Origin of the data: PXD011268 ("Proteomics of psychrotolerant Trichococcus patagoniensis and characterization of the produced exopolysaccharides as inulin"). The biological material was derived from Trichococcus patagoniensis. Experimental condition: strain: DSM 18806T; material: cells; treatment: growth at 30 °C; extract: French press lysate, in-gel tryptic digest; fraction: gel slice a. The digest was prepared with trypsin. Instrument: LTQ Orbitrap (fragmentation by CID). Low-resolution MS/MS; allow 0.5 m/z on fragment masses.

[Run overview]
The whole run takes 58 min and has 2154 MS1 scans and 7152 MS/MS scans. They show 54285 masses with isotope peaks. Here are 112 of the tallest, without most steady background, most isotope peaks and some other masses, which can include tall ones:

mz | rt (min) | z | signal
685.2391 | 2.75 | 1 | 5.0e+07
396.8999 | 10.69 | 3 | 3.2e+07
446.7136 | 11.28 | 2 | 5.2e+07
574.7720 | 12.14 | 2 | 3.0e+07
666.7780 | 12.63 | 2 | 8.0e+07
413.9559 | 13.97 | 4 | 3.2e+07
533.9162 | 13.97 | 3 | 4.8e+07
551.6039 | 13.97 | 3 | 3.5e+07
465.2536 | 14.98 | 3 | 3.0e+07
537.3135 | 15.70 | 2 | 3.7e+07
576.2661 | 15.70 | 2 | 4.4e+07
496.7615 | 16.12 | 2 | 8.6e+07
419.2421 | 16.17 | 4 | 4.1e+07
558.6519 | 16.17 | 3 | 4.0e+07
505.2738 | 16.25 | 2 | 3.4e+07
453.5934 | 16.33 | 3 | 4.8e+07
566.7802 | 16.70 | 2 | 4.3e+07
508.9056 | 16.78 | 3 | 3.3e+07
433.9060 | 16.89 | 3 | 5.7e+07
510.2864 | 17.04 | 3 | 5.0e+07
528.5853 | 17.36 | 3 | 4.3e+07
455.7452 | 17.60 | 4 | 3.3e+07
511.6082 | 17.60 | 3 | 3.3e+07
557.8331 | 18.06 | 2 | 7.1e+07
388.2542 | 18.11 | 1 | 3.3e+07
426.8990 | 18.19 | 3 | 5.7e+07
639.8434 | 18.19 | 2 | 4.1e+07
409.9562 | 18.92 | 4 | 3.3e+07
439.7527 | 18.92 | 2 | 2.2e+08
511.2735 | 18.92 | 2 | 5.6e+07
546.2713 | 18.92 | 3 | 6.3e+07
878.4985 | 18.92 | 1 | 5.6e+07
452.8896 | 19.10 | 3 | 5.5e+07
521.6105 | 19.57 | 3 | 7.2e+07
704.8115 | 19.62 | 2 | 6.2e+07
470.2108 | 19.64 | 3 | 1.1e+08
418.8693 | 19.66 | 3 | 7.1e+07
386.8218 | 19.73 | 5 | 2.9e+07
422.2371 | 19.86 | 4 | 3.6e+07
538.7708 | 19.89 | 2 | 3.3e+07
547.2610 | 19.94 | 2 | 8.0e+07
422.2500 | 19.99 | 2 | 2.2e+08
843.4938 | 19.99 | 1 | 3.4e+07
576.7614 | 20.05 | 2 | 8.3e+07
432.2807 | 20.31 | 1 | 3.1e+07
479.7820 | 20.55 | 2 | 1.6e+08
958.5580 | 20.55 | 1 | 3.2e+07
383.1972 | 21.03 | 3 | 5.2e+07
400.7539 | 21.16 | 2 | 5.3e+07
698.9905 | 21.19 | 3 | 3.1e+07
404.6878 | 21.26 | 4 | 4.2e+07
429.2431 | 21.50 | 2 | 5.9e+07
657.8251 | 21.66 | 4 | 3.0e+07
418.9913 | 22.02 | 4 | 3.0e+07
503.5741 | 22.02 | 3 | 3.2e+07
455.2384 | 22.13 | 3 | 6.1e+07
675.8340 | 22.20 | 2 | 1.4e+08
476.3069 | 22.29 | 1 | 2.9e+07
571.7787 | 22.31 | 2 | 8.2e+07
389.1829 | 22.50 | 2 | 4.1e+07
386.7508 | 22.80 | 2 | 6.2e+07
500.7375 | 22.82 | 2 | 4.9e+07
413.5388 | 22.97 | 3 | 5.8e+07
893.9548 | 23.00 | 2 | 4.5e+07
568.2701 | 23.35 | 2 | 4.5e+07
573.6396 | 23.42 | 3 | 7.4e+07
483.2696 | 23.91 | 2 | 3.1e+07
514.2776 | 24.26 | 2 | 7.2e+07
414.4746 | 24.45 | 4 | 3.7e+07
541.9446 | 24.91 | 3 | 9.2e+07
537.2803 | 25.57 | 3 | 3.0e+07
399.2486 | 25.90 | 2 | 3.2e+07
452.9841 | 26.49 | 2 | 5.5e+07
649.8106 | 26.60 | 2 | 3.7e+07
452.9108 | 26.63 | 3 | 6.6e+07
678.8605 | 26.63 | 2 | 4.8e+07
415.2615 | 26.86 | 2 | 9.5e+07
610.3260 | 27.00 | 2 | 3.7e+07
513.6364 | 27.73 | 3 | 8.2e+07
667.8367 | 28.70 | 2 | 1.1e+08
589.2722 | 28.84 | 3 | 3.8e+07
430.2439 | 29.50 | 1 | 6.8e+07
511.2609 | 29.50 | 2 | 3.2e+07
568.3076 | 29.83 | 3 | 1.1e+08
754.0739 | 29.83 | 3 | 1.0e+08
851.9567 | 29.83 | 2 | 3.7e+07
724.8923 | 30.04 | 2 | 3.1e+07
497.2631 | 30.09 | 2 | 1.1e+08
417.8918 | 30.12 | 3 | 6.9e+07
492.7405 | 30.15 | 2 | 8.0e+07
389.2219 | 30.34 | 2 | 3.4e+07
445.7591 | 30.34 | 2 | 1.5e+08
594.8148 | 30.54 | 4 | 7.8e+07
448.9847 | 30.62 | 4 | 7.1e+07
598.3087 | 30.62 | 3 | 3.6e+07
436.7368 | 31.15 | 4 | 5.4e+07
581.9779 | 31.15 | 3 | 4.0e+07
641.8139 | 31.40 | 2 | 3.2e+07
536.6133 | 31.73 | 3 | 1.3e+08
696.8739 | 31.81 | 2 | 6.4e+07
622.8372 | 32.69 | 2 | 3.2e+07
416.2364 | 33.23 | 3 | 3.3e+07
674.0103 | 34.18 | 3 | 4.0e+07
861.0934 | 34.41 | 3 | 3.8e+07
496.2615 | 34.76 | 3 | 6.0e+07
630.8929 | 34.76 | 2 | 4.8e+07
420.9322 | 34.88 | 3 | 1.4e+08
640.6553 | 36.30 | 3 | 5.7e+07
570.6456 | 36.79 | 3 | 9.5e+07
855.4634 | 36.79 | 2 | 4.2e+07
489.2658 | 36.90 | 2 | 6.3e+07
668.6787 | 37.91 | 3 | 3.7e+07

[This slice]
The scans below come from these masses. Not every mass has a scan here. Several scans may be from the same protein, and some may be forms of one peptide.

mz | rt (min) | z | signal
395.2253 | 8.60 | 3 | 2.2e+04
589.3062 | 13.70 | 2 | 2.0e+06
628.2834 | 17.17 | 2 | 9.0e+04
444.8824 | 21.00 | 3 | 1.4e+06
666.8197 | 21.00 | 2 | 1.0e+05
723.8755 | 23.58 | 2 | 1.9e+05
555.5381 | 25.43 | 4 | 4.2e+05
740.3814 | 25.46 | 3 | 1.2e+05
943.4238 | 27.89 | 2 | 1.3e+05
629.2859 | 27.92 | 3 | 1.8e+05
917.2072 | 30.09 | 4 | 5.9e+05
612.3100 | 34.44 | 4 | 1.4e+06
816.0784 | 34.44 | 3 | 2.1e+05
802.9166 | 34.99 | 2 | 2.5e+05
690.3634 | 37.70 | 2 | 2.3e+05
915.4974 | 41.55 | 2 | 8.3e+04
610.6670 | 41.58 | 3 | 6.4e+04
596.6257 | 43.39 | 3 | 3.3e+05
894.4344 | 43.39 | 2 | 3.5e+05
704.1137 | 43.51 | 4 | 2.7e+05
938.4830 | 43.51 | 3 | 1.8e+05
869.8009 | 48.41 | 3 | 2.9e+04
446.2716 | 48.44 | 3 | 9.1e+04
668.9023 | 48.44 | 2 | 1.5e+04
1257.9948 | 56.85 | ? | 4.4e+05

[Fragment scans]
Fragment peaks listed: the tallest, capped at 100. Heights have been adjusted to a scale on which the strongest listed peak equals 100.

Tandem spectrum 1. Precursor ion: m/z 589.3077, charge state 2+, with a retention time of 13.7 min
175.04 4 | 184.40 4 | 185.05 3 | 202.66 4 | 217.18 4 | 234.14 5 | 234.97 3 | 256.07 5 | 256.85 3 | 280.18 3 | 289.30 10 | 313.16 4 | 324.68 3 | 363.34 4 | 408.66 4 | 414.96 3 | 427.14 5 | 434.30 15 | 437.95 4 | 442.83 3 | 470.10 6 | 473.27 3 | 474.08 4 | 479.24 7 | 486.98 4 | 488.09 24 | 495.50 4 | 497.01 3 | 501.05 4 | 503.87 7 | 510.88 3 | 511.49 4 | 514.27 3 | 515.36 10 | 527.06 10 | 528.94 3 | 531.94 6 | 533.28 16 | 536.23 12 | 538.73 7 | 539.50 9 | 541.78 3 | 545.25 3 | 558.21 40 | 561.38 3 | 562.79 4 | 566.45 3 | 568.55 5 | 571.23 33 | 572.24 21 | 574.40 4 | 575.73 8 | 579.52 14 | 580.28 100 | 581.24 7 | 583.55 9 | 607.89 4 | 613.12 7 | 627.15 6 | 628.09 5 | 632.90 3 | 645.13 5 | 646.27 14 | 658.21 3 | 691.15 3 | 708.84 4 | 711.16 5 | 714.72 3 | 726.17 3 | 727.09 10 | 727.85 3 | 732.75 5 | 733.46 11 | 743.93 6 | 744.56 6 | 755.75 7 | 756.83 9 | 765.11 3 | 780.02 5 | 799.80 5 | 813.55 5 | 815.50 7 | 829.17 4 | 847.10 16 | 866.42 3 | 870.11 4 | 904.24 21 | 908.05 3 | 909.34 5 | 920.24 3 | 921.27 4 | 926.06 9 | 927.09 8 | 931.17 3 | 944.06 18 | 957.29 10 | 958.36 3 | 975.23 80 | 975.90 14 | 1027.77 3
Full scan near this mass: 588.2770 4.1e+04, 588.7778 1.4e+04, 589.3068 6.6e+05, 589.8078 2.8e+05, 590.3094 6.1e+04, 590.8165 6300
Annotation: {"a2": 175.04, "b2-H2O": 185.05, "y2": 234.14, "b3-H2O": 256.07, "b5-H2O": 427.14, "y4": 434.30, "y10 2+": 488.09, "y5": 533.28, "p-H2O 2+": 580.28, "b7-H2O": 627.15, "b7": 645.13, "y6": 646.27, "y7": 733.46, "y9": 904.24, "y10": 975.23}
Proposed peptides:
#1 TTAGNSIVAESK, probability 0.99
Protein: DNA topoisomerase 4 subunit A (parC, A0A2T5IKW7)

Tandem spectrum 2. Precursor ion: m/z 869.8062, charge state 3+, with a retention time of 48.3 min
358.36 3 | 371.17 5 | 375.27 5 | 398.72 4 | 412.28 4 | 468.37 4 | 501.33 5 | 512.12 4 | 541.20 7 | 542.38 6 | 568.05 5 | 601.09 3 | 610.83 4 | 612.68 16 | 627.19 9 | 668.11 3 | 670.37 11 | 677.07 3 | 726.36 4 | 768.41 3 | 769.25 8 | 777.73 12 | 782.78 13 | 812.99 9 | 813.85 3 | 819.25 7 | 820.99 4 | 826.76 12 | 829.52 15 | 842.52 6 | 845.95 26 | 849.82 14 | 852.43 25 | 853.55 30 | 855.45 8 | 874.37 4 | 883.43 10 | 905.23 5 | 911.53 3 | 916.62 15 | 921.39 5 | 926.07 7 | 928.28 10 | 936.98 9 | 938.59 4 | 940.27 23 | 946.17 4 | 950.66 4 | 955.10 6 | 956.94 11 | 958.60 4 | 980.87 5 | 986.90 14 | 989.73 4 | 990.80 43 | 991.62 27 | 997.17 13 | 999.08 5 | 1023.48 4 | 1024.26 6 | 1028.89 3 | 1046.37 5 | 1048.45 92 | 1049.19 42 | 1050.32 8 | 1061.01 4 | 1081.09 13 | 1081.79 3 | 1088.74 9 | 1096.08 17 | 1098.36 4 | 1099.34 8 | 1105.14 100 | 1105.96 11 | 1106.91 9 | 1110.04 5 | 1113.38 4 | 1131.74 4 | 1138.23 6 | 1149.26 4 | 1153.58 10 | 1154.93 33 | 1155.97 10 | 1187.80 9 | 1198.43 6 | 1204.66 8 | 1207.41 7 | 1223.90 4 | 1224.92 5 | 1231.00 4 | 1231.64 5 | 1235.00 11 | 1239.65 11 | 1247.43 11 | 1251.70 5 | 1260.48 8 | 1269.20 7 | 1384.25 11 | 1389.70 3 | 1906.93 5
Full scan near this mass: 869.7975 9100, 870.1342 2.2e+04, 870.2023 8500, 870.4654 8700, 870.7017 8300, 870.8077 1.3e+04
Annotation: {"y10 2+": 612.68, "b6": 627.19, "y12 2+": 726.36, "y13 2+": 782.78, "y14 2+": 826.76, "b16-H2O 2+": 853.55, "y15 2+": 883.43, "y16 2+": 940.27, "y17 2+": 990.80, "y18 2+": 1048.45, "b20 2+ or y19-H2O 2+": 1096.08, "y19 2+": 1105.14, "b21 2+": 1153.58, "y20 2+": 1154.93, "y22 2+": 1247.43, "b12-H2O": 1251.70}
Proposed peptides:
#1 IGEVLDTDLSILDPIEPQKIDQR, probability 0.99
Protein: ATP-binding cassette subfamily B protein (C8U37_103172, A0A2T5IPN1)

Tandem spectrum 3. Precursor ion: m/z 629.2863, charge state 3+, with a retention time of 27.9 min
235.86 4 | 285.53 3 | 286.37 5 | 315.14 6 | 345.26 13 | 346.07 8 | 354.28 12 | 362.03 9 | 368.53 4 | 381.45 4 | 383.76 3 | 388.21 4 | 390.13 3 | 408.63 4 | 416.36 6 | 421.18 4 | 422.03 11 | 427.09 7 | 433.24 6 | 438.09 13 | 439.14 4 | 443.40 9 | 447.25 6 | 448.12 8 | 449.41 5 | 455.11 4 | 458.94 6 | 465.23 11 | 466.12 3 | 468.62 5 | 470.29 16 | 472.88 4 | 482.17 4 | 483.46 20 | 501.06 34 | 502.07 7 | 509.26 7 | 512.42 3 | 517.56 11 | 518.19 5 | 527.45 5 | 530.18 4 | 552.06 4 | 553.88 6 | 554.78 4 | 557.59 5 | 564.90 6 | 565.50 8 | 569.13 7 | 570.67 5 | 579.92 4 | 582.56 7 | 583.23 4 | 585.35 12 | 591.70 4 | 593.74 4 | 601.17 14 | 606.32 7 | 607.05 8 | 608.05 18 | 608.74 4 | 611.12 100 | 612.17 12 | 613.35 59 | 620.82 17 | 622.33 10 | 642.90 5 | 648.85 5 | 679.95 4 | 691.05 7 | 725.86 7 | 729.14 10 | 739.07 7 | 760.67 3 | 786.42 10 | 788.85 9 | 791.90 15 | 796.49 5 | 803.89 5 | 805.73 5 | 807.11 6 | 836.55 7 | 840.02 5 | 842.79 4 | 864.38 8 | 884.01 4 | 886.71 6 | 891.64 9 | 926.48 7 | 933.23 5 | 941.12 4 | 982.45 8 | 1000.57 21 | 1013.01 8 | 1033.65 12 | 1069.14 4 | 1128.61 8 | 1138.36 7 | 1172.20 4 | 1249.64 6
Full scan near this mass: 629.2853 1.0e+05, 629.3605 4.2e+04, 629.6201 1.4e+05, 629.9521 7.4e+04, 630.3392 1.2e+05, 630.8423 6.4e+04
Annotation: {"y4": 390.13, "b9 2+": 501.06, "y9 2+": 517.56, "b10-H2O 2+ or y10-NH3 2+": 565.50, "y11-H2O 2+": 613.35, "y11 2+": 622.33, "b9-H2O": 982.45, "b9": 1000.57, "y9": 1033.65}
Proposed peptides:
#1 TLGQENPIFM[+15.9949]M[+15.9949]SDSGAR, probability 0.90
Protein: DNA-directed RNA polymerase subunit beta' (rpoC, A0A2T5IJC0)

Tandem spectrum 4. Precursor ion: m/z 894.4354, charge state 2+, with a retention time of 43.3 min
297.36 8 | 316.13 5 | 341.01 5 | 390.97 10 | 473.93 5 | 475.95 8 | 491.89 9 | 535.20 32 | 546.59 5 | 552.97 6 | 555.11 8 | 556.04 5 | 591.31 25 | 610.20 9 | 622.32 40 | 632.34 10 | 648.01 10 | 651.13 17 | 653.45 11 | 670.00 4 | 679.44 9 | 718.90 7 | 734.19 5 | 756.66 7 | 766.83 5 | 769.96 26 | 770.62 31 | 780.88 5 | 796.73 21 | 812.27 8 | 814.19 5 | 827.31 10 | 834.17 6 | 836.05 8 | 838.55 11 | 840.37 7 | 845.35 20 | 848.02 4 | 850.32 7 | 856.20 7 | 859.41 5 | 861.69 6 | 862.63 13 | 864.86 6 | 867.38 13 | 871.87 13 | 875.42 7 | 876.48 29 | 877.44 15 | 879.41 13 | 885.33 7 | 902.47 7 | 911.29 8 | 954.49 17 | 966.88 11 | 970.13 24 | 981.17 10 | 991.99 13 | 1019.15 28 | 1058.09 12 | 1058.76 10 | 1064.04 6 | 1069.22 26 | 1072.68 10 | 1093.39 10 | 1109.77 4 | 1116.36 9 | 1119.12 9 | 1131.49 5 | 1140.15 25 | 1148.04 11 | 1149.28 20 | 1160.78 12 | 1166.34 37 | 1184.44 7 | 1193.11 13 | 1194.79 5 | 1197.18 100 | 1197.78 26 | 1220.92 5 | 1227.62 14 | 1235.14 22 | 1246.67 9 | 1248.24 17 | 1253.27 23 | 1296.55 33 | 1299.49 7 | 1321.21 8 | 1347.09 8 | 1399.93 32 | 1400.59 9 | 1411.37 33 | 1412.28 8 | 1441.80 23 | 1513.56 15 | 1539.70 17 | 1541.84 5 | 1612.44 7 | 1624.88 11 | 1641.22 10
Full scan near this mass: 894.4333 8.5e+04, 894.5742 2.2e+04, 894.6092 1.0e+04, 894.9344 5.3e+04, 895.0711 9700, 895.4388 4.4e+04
Annotation: {"b4-H2O": 473.93, "b4": 491.89, "y4": 535.20, "b5": 591.31, "y5": 622.32, "b6": 648.01, "y14 2+": 770.62, "b8": 834.17, "y7": 840.37, "p-H2O 2+": 885.33, "y8": 954.49, "b10": 1019.15, "y9": 1069.22, "b11-NH3": 1149.28, "b11": 1166.34, "y11": 1197.18, "b12": 1253.27, "y12": 1296.55, "b13": 1400.59, "y13": 1411.37, "y13 isotope": 1412.28, "b14": 1513.56, "y14": 1539.70}
Proposed peptides:
#1 TFQDVGADNAFSFLQK, probability 0.99
Protein: Penicillin-binding protein 1A (C8U37_10786, A0A2T5ILL5)

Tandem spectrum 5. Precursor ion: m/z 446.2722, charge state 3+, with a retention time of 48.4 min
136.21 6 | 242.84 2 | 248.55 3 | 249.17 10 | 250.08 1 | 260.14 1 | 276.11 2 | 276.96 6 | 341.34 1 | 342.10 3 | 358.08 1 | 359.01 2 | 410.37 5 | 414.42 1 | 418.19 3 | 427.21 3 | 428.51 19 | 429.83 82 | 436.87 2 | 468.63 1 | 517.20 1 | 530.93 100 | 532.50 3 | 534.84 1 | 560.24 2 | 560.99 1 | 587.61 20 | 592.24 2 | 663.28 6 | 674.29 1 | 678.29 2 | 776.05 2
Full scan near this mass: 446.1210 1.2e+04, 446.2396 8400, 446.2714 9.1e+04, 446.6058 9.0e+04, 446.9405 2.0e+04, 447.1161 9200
Annotation: {"a2": 249.17, "b2": 276.96, "y10 2+": 530.93, "y11 2+": 587.61, "y6": 663.28, "b6": 674.29}
Proposed peptides:
#1 YLGNIIAAVFKK, probability 0.90
Protein: DNA-directed RNA polymerase subunit beta' (rpoC, A0A2T5IJC0)

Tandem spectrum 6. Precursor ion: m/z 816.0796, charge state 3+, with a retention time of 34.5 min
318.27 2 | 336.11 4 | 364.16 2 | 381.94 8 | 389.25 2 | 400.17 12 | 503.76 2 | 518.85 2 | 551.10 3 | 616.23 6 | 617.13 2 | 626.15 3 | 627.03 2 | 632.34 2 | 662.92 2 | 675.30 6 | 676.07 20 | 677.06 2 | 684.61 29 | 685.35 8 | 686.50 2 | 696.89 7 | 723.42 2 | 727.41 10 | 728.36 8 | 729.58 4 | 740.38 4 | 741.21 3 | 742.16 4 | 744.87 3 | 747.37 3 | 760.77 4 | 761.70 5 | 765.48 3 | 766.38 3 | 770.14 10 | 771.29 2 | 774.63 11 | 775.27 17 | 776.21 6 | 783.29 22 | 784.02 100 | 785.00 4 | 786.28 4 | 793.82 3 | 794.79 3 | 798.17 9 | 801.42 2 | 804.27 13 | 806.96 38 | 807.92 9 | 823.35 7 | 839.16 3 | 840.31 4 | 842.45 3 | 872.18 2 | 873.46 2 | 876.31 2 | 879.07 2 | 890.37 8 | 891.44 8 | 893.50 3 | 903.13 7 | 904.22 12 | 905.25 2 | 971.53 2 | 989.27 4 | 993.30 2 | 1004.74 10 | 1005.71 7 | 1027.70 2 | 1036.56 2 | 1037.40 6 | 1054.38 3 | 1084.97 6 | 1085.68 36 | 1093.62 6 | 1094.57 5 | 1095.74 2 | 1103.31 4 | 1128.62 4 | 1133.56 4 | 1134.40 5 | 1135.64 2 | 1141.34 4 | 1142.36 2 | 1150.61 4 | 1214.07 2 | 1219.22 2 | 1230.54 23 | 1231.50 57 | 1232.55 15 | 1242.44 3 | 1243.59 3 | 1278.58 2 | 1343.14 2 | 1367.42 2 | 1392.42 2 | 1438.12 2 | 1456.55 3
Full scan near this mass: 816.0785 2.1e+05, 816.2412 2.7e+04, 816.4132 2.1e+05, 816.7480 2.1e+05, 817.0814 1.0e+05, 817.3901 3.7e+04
Annotation: {"y5": 632.34, "y11 2+": 696.89, "y6-H2O": 727.41, "y13 2+": 804.27, "b7": 840.31, "y7": 873.46}
Proposed peptides:
#1 QLLDRVDVDTEC[+57.0215]EQLKEDLK, probability 0.98
Protein: DNA-directed RNA polymerase subunit beta' (rpoC, A0A2T5IJC0)

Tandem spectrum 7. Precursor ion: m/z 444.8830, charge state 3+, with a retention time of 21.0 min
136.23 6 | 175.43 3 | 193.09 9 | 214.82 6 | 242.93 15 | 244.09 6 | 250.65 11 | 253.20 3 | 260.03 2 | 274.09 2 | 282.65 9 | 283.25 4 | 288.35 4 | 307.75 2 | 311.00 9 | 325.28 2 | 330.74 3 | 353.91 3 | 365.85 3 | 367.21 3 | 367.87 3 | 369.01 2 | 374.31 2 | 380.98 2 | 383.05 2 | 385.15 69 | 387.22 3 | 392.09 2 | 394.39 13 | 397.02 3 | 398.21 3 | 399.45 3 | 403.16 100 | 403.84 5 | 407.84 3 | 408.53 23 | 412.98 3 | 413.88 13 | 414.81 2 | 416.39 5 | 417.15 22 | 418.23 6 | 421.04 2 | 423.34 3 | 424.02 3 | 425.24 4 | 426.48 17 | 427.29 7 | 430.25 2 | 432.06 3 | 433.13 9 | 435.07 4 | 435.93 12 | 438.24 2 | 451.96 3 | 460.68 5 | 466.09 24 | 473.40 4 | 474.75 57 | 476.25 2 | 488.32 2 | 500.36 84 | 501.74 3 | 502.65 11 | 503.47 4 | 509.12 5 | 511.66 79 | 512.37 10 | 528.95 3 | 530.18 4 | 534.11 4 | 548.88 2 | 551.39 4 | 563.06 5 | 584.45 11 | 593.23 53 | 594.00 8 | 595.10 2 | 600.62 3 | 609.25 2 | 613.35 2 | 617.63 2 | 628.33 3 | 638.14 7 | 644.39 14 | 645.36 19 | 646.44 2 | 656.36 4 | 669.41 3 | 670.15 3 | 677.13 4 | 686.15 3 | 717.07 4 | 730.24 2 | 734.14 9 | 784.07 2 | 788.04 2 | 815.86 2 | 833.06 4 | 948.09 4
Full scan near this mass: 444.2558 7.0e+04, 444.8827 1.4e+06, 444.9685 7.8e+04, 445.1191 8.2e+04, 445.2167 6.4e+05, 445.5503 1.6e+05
Annotation: {"y3 2+": 193.09, "y4 2+": 250.65, "b2": 311.00, "y3": 385.15, "b7-H2O 2+ or b7-NH3 2+": 408.53, "b7 2+": 417.15, "b8-NH3 2+ or b8-H2O 2+": 466.09, "b8 2+": 474.75, "y4": 500.36, "y9-H2O 2+": 502.65, "y9 2+": 511.66, "b4": 563.06, "y10 2+": 593.23, "y6": 656.36, "b5": 677.13, "b6": 734.14}
Proposed peptides:
#1 FYDHNGVDPIR, probability 0.99
Protein: Penicillin-binding protein 1A (C8U37_10786, A0A2T5ILL5)

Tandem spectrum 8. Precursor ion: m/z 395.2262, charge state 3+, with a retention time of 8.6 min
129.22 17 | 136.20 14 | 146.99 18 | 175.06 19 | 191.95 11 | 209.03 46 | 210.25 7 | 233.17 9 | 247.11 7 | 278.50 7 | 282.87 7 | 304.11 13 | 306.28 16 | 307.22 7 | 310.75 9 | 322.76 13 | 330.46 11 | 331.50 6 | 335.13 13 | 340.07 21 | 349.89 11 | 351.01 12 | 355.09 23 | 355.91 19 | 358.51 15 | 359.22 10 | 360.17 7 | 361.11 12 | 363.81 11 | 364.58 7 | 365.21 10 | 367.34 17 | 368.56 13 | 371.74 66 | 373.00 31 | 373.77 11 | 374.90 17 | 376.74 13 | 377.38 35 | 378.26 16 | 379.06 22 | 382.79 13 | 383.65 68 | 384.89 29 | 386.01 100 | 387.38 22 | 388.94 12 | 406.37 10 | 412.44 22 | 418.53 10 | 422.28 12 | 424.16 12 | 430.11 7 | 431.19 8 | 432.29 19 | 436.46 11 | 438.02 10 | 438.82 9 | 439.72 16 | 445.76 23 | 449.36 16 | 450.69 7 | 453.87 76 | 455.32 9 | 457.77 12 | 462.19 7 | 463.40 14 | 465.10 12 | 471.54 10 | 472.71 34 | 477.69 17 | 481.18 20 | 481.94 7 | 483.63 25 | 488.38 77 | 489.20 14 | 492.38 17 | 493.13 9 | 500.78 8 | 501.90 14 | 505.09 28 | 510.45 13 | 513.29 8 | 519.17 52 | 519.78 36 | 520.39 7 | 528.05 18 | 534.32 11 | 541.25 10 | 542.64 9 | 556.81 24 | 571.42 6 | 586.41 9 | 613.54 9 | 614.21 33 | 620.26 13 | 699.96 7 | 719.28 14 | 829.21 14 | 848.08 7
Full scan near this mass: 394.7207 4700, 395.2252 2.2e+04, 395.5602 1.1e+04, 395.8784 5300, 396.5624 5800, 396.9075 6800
Annotation: {"y1": 146.99, "b2": 209.03, "b5 2+": 282.87, "y5 2+": 310.75, "y9 3+": 371.74, "y7 2+": 424.16, "b8 2+": 453.87, "y8 2+": 488.38, "y4": 505.09, "b9 2+": 519.17, "y9 2+": 556.81, "y5": 620.26, "y6": 719.28}
Proposed peptides:
#1 AHKKVDNIMK, probability 0.99
Protein: DNA-directed RNA polymerase subunit beta' (rpoC, A0A2T5IJC0)

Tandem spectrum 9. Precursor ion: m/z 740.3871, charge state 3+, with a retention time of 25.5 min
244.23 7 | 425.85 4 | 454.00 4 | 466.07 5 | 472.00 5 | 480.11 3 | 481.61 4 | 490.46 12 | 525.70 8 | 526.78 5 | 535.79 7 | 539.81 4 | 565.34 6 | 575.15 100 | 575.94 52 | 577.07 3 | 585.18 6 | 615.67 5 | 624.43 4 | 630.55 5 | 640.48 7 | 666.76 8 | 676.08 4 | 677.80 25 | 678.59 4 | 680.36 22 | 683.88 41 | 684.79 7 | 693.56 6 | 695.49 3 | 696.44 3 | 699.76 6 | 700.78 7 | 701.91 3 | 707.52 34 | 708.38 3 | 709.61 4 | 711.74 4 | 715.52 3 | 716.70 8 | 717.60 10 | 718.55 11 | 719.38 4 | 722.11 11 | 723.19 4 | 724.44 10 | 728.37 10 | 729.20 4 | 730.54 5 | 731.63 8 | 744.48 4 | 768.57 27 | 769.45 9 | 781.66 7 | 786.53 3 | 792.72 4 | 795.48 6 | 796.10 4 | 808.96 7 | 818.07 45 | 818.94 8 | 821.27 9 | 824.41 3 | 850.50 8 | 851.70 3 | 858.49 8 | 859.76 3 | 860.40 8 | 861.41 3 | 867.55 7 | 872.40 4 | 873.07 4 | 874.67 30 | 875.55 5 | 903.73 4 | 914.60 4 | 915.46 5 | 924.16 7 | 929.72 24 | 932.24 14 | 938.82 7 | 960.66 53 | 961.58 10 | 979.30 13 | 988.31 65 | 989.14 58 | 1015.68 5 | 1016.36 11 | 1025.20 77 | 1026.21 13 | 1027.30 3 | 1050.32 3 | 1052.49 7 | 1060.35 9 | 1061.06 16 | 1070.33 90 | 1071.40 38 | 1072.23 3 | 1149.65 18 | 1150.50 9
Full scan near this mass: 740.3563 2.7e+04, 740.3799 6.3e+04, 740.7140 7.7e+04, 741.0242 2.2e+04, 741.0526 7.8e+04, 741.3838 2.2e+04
Annotation: {"b5": 472.00, "y10 2+": 535.79, "b11 2+": 575.15, "b6": 585.18, "b13 2+": 680.36, "y19 3+ or b7": 683.88, "y13 2+": 699.76, "y20 3+": 707.52, "y14 2+": 768.57, "y15 2+": 818.07, "b8": 821.27, "b17-H2O 2+": 858.49, "y8": 860.40, "y8 isotope": 861.41, "y16 2+": 874.67, "y17 2+": 932.24, "y18 2+": 960.66, "b19-H2O 2+": 979.30, "b19 2+": 988.31, "y19 2+": 1025.20, "y20 2+": 1060.35, "y10": 1070.33, "y10 isotope": 1071.40}
Proposed peptides:
#1 VAEGDIVHRGDPLTEGSIEPK, probability 0.99
Protein: DNA-directed RNA polymerase subunit beta' (rpoC, A0A2T5IJC0)

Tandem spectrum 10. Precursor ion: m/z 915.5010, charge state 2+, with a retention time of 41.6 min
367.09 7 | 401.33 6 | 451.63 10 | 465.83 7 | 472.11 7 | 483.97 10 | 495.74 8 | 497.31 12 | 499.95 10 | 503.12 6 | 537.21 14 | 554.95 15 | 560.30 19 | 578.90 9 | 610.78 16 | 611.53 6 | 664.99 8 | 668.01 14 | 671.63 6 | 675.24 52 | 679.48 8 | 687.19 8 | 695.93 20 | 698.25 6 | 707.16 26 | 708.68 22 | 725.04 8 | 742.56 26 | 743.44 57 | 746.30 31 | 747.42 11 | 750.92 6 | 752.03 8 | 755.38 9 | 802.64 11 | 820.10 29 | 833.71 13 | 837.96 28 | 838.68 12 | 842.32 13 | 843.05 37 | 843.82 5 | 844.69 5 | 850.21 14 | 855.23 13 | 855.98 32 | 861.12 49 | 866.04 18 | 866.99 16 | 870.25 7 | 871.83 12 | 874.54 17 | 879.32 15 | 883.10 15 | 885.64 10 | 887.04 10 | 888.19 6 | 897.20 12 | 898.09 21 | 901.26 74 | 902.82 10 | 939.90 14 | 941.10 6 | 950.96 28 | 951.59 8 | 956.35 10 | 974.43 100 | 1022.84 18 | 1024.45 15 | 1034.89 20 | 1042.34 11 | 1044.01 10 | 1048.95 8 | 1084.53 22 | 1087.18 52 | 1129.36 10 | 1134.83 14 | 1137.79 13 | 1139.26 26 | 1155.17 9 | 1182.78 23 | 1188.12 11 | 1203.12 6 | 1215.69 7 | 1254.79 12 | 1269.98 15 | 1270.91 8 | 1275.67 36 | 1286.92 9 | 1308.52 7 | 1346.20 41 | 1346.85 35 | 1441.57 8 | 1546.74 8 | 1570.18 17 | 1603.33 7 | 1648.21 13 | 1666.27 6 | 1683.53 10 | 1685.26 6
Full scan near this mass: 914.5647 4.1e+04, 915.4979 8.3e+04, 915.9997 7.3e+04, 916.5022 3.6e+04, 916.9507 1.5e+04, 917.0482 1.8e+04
Annotation: {"b4-H2O": 367.09, "y4": 503.12, "b6-H2O": 537.21, "y5": 560.30, "y6": 675.24, "b8": 743.44, "y7": 746.30, "y7 isotope": 747.42, "y16 2+": 802.64, "y8": 861.12, "b10-H2O": 951.59, "y9": 974.43, "b11": 1084.53, "y10": 1087.18, "y12": 1275.67, "y13": 1346.85, "b15": 1441.57, "y15": 1546.74}
Proposed peptides:
#1 LIGTVASTILDADGNEIK, probability 0.99
Protein: Penicillin-binding protein 1A (C8U37_10786, A0A2T5ILL5)

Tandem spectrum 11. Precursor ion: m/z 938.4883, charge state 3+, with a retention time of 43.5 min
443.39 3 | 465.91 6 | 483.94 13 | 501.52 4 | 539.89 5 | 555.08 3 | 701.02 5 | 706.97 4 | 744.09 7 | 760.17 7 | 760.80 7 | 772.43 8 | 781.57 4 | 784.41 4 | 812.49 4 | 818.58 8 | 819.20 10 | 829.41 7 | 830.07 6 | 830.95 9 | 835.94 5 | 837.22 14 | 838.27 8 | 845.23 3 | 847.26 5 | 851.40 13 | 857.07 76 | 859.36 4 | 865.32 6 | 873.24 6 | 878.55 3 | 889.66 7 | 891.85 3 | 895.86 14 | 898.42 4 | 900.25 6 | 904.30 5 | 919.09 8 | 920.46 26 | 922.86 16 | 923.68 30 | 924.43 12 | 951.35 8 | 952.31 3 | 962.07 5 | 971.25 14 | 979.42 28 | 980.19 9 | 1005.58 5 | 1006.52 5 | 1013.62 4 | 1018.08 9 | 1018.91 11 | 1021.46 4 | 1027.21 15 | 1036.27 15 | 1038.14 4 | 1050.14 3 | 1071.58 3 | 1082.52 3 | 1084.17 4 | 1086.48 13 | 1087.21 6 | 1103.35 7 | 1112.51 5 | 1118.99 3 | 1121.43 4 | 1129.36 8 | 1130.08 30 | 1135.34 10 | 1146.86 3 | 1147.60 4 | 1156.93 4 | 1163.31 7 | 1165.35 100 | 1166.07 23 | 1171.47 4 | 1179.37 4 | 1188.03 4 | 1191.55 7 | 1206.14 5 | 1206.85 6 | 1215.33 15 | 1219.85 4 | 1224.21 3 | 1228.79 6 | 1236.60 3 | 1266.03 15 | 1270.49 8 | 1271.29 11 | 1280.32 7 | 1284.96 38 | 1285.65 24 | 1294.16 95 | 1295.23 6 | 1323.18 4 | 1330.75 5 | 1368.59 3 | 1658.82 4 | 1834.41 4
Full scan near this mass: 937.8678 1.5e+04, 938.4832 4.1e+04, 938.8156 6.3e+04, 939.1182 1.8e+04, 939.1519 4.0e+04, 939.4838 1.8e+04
Annotation: {"y13 2+": 744.09, "y14 2+": 772.43, "y15 2+": 830.07, "y17 2+": 922.86, "b19 2+": 971.25, "y18 2+": 979.42, "b20-H2O 2+ or b20-NH3 2+": 1018.91, "y19-H2O 2+ or b20 2+": 1027.21, "y19 2+": 1036.27, "y20 2+": 1086.48, "y10-H2O": 1112.51, "y21 2+": 1130.08, "y22 2+": 1165.35, "y23 2+": 1215.33, "y24 2+": 1266.03, "b13": 1270.49, "y25 2+": 1294.16, "y15": 1658.82}
Proposed peptides:
#1 LIGTVASTILDADGNEIKEIGGNDQNR, probability 0.99
Protein: Penicillin-binding protein 1A (C8U37_10786, A0A2T5ILL5)

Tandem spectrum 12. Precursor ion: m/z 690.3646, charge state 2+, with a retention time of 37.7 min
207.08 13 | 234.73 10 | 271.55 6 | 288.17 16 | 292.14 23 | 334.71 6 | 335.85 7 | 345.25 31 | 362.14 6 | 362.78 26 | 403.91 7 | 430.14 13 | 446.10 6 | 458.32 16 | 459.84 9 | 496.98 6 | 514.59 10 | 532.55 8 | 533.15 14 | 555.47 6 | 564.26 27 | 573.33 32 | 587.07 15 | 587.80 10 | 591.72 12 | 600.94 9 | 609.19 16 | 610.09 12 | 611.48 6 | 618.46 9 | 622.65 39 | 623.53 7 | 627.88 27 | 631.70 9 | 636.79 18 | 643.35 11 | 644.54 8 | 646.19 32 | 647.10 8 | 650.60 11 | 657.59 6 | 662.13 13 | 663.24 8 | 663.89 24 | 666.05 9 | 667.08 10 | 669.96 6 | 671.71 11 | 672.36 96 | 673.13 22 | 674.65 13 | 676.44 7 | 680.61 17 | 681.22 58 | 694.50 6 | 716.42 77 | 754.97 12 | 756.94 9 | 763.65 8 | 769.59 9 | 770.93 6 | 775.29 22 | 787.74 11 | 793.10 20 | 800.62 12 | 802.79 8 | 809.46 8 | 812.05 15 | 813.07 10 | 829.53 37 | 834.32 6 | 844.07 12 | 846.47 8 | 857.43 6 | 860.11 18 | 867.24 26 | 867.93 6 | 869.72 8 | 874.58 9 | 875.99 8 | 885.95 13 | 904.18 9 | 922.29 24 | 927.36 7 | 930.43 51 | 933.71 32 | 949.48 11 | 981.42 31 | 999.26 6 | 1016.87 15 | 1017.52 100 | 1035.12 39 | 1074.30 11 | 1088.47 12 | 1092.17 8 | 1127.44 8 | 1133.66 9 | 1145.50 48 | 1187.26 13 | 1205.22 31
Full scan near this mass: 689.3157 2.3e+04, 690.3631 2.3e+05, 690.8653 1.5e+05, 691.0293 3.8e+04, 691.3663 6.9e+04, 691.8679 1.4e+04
Annotation: {"a2": 207.08, "y2": 288.17, "b3": 292.14, "y3": 345.25, "y4": 458.32, "b6-H2O": 533.15, "y11 2+": 573.33, "y5": 587.07, "b7-H2O": 646.19, "b7-H2O isotope": 647.10, "p-H2O 2+": 681.22, "y6": 716.42, "b8-H2O": 775.29, "b8": 793.10, "y7": 829.53, "b9": 922.29, "y8": 930.43, "y9": 1017.52, "y10": 1088.47, "y11": 1145.50}
Proposed peptides:
#1 SFGASTIEEIGLR, probability 0.99
Protein: DNA topoisomerase 4 subunit A (parC, A0A2T5IKW7)

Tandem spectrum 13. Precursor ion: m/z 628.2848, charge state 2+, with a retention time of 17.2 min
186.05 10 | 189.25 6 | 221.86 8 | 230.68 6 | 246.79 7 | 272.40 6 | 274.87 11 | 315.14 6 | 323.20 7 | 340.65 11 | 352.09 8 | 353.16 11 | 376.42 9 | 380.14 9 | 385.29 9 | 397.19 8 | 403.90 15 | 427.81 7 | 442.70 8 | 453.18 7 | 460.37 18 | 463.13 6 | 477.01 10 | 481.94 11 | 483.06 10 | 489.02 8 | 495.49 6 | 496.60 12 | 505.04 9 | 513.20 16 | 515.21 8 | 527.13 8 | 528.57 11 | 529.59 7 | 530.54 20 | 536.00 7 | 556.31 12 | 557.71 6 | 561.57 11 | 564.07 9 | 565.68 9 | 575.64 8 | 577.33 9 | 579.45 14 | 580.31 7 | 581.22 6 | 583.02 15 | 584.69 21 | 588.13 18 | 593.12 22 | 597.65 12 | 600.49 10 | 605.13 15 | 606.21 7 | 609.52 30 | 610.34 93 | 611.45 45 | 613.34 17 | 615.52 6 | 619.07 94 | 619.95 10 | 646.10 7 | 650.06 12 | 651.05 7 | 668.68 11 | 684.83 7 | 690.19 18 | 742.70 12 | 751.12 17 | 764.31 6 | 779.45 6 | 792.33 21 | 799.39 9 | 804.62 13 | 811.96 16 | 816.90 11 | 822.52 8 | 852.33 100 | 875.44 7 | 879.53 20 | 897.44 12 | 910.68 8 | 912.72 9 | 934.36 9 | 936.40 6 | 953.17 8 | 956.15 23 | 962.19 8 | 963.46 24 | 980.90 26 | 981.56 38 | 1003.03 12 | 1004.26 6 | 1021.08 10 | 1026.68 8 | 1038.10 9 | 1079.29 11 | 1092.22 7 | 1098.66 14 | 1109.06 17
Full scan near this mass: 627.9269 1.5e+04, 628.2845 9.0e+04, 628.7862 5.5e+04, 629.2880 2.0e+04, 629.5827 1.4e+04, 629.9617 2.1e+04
Annotation: {"a2": 246.79, "b2": 274.87, "b3": 403.90, "a4": 477.01, "b4": 505.04, "y5": 588.13, "p-H2O 2+": 619.07, "b5-H2O": 650.06, "y6": 751.12, "y7": 852.33, "y8": 981.56, "b8": 1038.10, "b9-NH3": 1092.22}
Proposed peptides:
#1 NC[+57.0215]ETYQEIAK, probability 0.99
Protein: ATP-binding cassette subfamily B protein (C8U37_103172, A0A2T5IPN1)

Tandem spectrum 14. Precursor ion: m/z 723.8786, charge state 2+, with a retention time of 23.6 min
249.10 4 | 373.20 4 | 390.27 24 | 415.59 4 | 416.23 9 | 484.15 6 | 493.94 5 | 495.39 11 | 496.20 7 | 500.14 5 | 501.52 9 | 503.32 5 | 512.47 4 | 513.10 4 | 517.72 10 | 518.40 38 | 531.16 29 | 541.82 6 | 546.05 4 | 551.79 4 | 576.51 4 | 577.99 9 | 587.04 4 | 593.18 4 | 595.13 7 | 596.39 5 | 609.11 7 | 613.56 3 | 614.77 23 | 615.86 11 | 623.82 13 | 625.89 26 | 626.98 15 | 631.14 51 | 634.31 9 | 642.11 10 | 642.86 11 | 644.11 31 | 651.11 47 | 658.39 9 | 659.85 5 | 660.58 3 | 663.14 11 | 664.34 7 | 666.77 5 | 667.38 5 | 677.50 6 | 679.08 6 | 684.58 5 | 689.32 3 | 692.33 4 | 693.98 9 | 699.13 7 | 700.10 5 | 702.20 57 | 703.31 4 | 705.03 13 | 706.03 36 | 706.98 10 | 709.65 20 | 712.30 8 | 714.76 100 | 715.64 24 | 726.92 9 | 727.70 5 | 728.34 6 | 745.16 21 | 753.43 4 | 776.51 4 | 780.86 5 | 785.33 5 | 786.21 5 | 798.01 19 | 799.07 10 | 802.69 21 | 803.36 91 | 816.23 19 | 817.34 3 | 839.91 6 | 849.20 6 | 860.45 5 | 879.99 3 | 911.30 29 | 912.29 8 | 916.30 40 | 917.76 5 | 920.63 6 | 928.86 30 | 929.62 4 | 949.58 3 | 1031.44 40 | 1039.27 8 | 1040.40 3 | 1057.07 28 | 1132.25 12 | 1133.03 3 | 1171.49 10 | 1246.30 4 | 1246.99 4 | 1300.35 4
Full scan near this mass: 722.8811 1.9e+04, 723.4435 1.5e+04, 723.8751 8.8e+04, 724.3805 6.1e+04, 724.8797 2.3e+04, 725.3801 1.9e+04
Annotation: {"y3": 390.27, "b4": 416.23, "y4-H2O": 500.14, "b5-H2O": 513.10, "y4": 518.40, "b5": 531.16, "y11-H2O 2+": 614.77, "y11 2+": 623.82, "y5": 631.14, "b6": 644.11, "y12-H2O 2+": 658.39, "y6": 702.20, "y6 isotope": 703.31, "p-H2O 2+": 714.76, "b7": 745.16, "y7-H2O": 785.33, "y7-NH3": 786.21, "y7": 803.36, "b8": 816.23, "b8 isotope": 817.34, "b9-H2O": 911.30, "y8": 916.30, "y9": 1031.44, "y10": 1132.25, "b11": 1171.49, "b12": 1300.35}
Proposed peptides:
#1 LSNTDITALQNEK, probability 0.99
Protein: DNA topoisomerase 4 subunit A (parC, A0A2T5IKW7)

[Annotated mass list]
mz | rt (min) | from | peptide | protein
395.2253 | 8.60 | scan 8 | AHKKVDNIMK | rpoC
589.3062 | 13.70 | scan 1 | TTAGNSIVAESK | parC
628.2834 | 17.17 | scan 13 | NC[+57.0215]ETYQEIAK | ATP-binding cassette subfamily B protein (A0A2T5IPN1)
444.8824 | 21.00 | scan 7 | FYDHNGVDPIR | Penicillin-binding protein 1A (A0A2T5ILL5)
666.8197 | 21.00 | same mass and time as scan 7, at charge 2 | FYDHNGVDPIR | Penicillin-binding protein 1A (A0A2T5ILL5)
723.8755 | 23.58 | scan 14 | LSNTDITALQNEK | parC
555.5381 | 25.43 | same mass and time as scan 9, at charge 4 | VAEGDIVHRGDPLTEGSIEPK | rpoC
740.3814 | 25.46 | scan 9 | VAEGDIVHRGDPLTEGSIEPK | rpoC
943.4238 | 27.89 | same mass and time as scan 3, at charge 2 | TLGQENPIFM[+15.9949]M[+15.9949]SDSGAR | rpoC
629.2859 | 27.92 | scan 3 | TLGQENPIFM[+15.9949]M[+15.9949]SDSGAR | rpoC
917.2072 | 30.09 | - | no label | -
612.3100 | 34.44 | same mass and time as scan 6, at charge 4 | QLLDRVDVDTEC[+57.0215]EQLKEDLK | rpoC
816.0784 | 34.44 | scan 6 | QLLDRVDVDTEC[+57.0215]EQLKEDLK | rpoC
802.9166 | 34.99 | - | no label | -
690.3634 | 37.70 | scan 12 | SFGASTIEEIGLR | parC
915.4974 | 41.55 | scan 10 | LIGTVASTILDADGNEIK | Penicillin-binding protein 1A (A0A2T5ILL5)
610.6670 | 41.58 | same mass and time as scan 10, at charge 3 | LIGTVASTILDADGNEIK | Penicillin-binding protein 1A (A0A2T5ILL5)
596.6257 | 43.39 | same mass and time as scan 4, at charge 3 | TFQDVGADNAFSFLQK | Penicillin-binding protein 1A (A0A2T5ILL5)
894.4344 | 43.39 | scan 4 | TFQDVGADNAFSFLQK | Penicillin-binding protein 1A (A0A2T5ILL5)
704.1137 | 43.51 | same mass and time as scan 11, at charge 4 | LIGTVASTILDADGNEIKEIGGNDQNR | Penicillin-binding protein 1A (A0A2T5ILL5)
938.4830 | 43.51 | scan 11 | LIGTVASTILDADGNEIKEIGGNDQNR | Penicillin-binding protein 1A (A0A2T5ILL5)
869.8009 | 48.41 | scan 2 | IGEVLDTDLSILDPIEPQKIDQR | ATP-binding cassette subfamily B protein (A0A2T5IPN1)
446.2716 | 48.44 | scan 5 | YLGNIIAAVFKK | rpoC
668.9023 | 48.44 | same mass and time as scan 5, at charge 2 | YLGNIIAAVFKK | rpoC
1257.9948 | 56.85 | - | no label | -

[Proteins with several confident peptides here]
- Scans 1, 12 and 14: 3 peptides of DNA topoisomerase 4 subunit A (parC, A0A2T5IKW7). These scans cover residues 429-441, 521-533 and 771-782 of its 820 residues.
- Scans 2 and 13: 2 peptides of ATP-binding cassette subfamily B protein (C8U37_103172, A0A2T5IPN1). These scans cover residues 473-495 and 724-733 of its 742 residues.
- Scans 3, 5, 6, 8 and 9: 5 peptides of DNA-directed RNA polymerase subunit beta' (rpoC, A0A2T5IJC0). These scans cover residues 177-196, 619-630, 676-685, 719-735 and 1013-1033 of its 1214 residues.
- Scans 4, 7, 10 and 11: 4 peptides of Penicillin-binding protein 1A (C8U37_10786, A0A2T5ILL5). These scans cover residues 82-108, 132-142 and 470-485 of its 854 residues.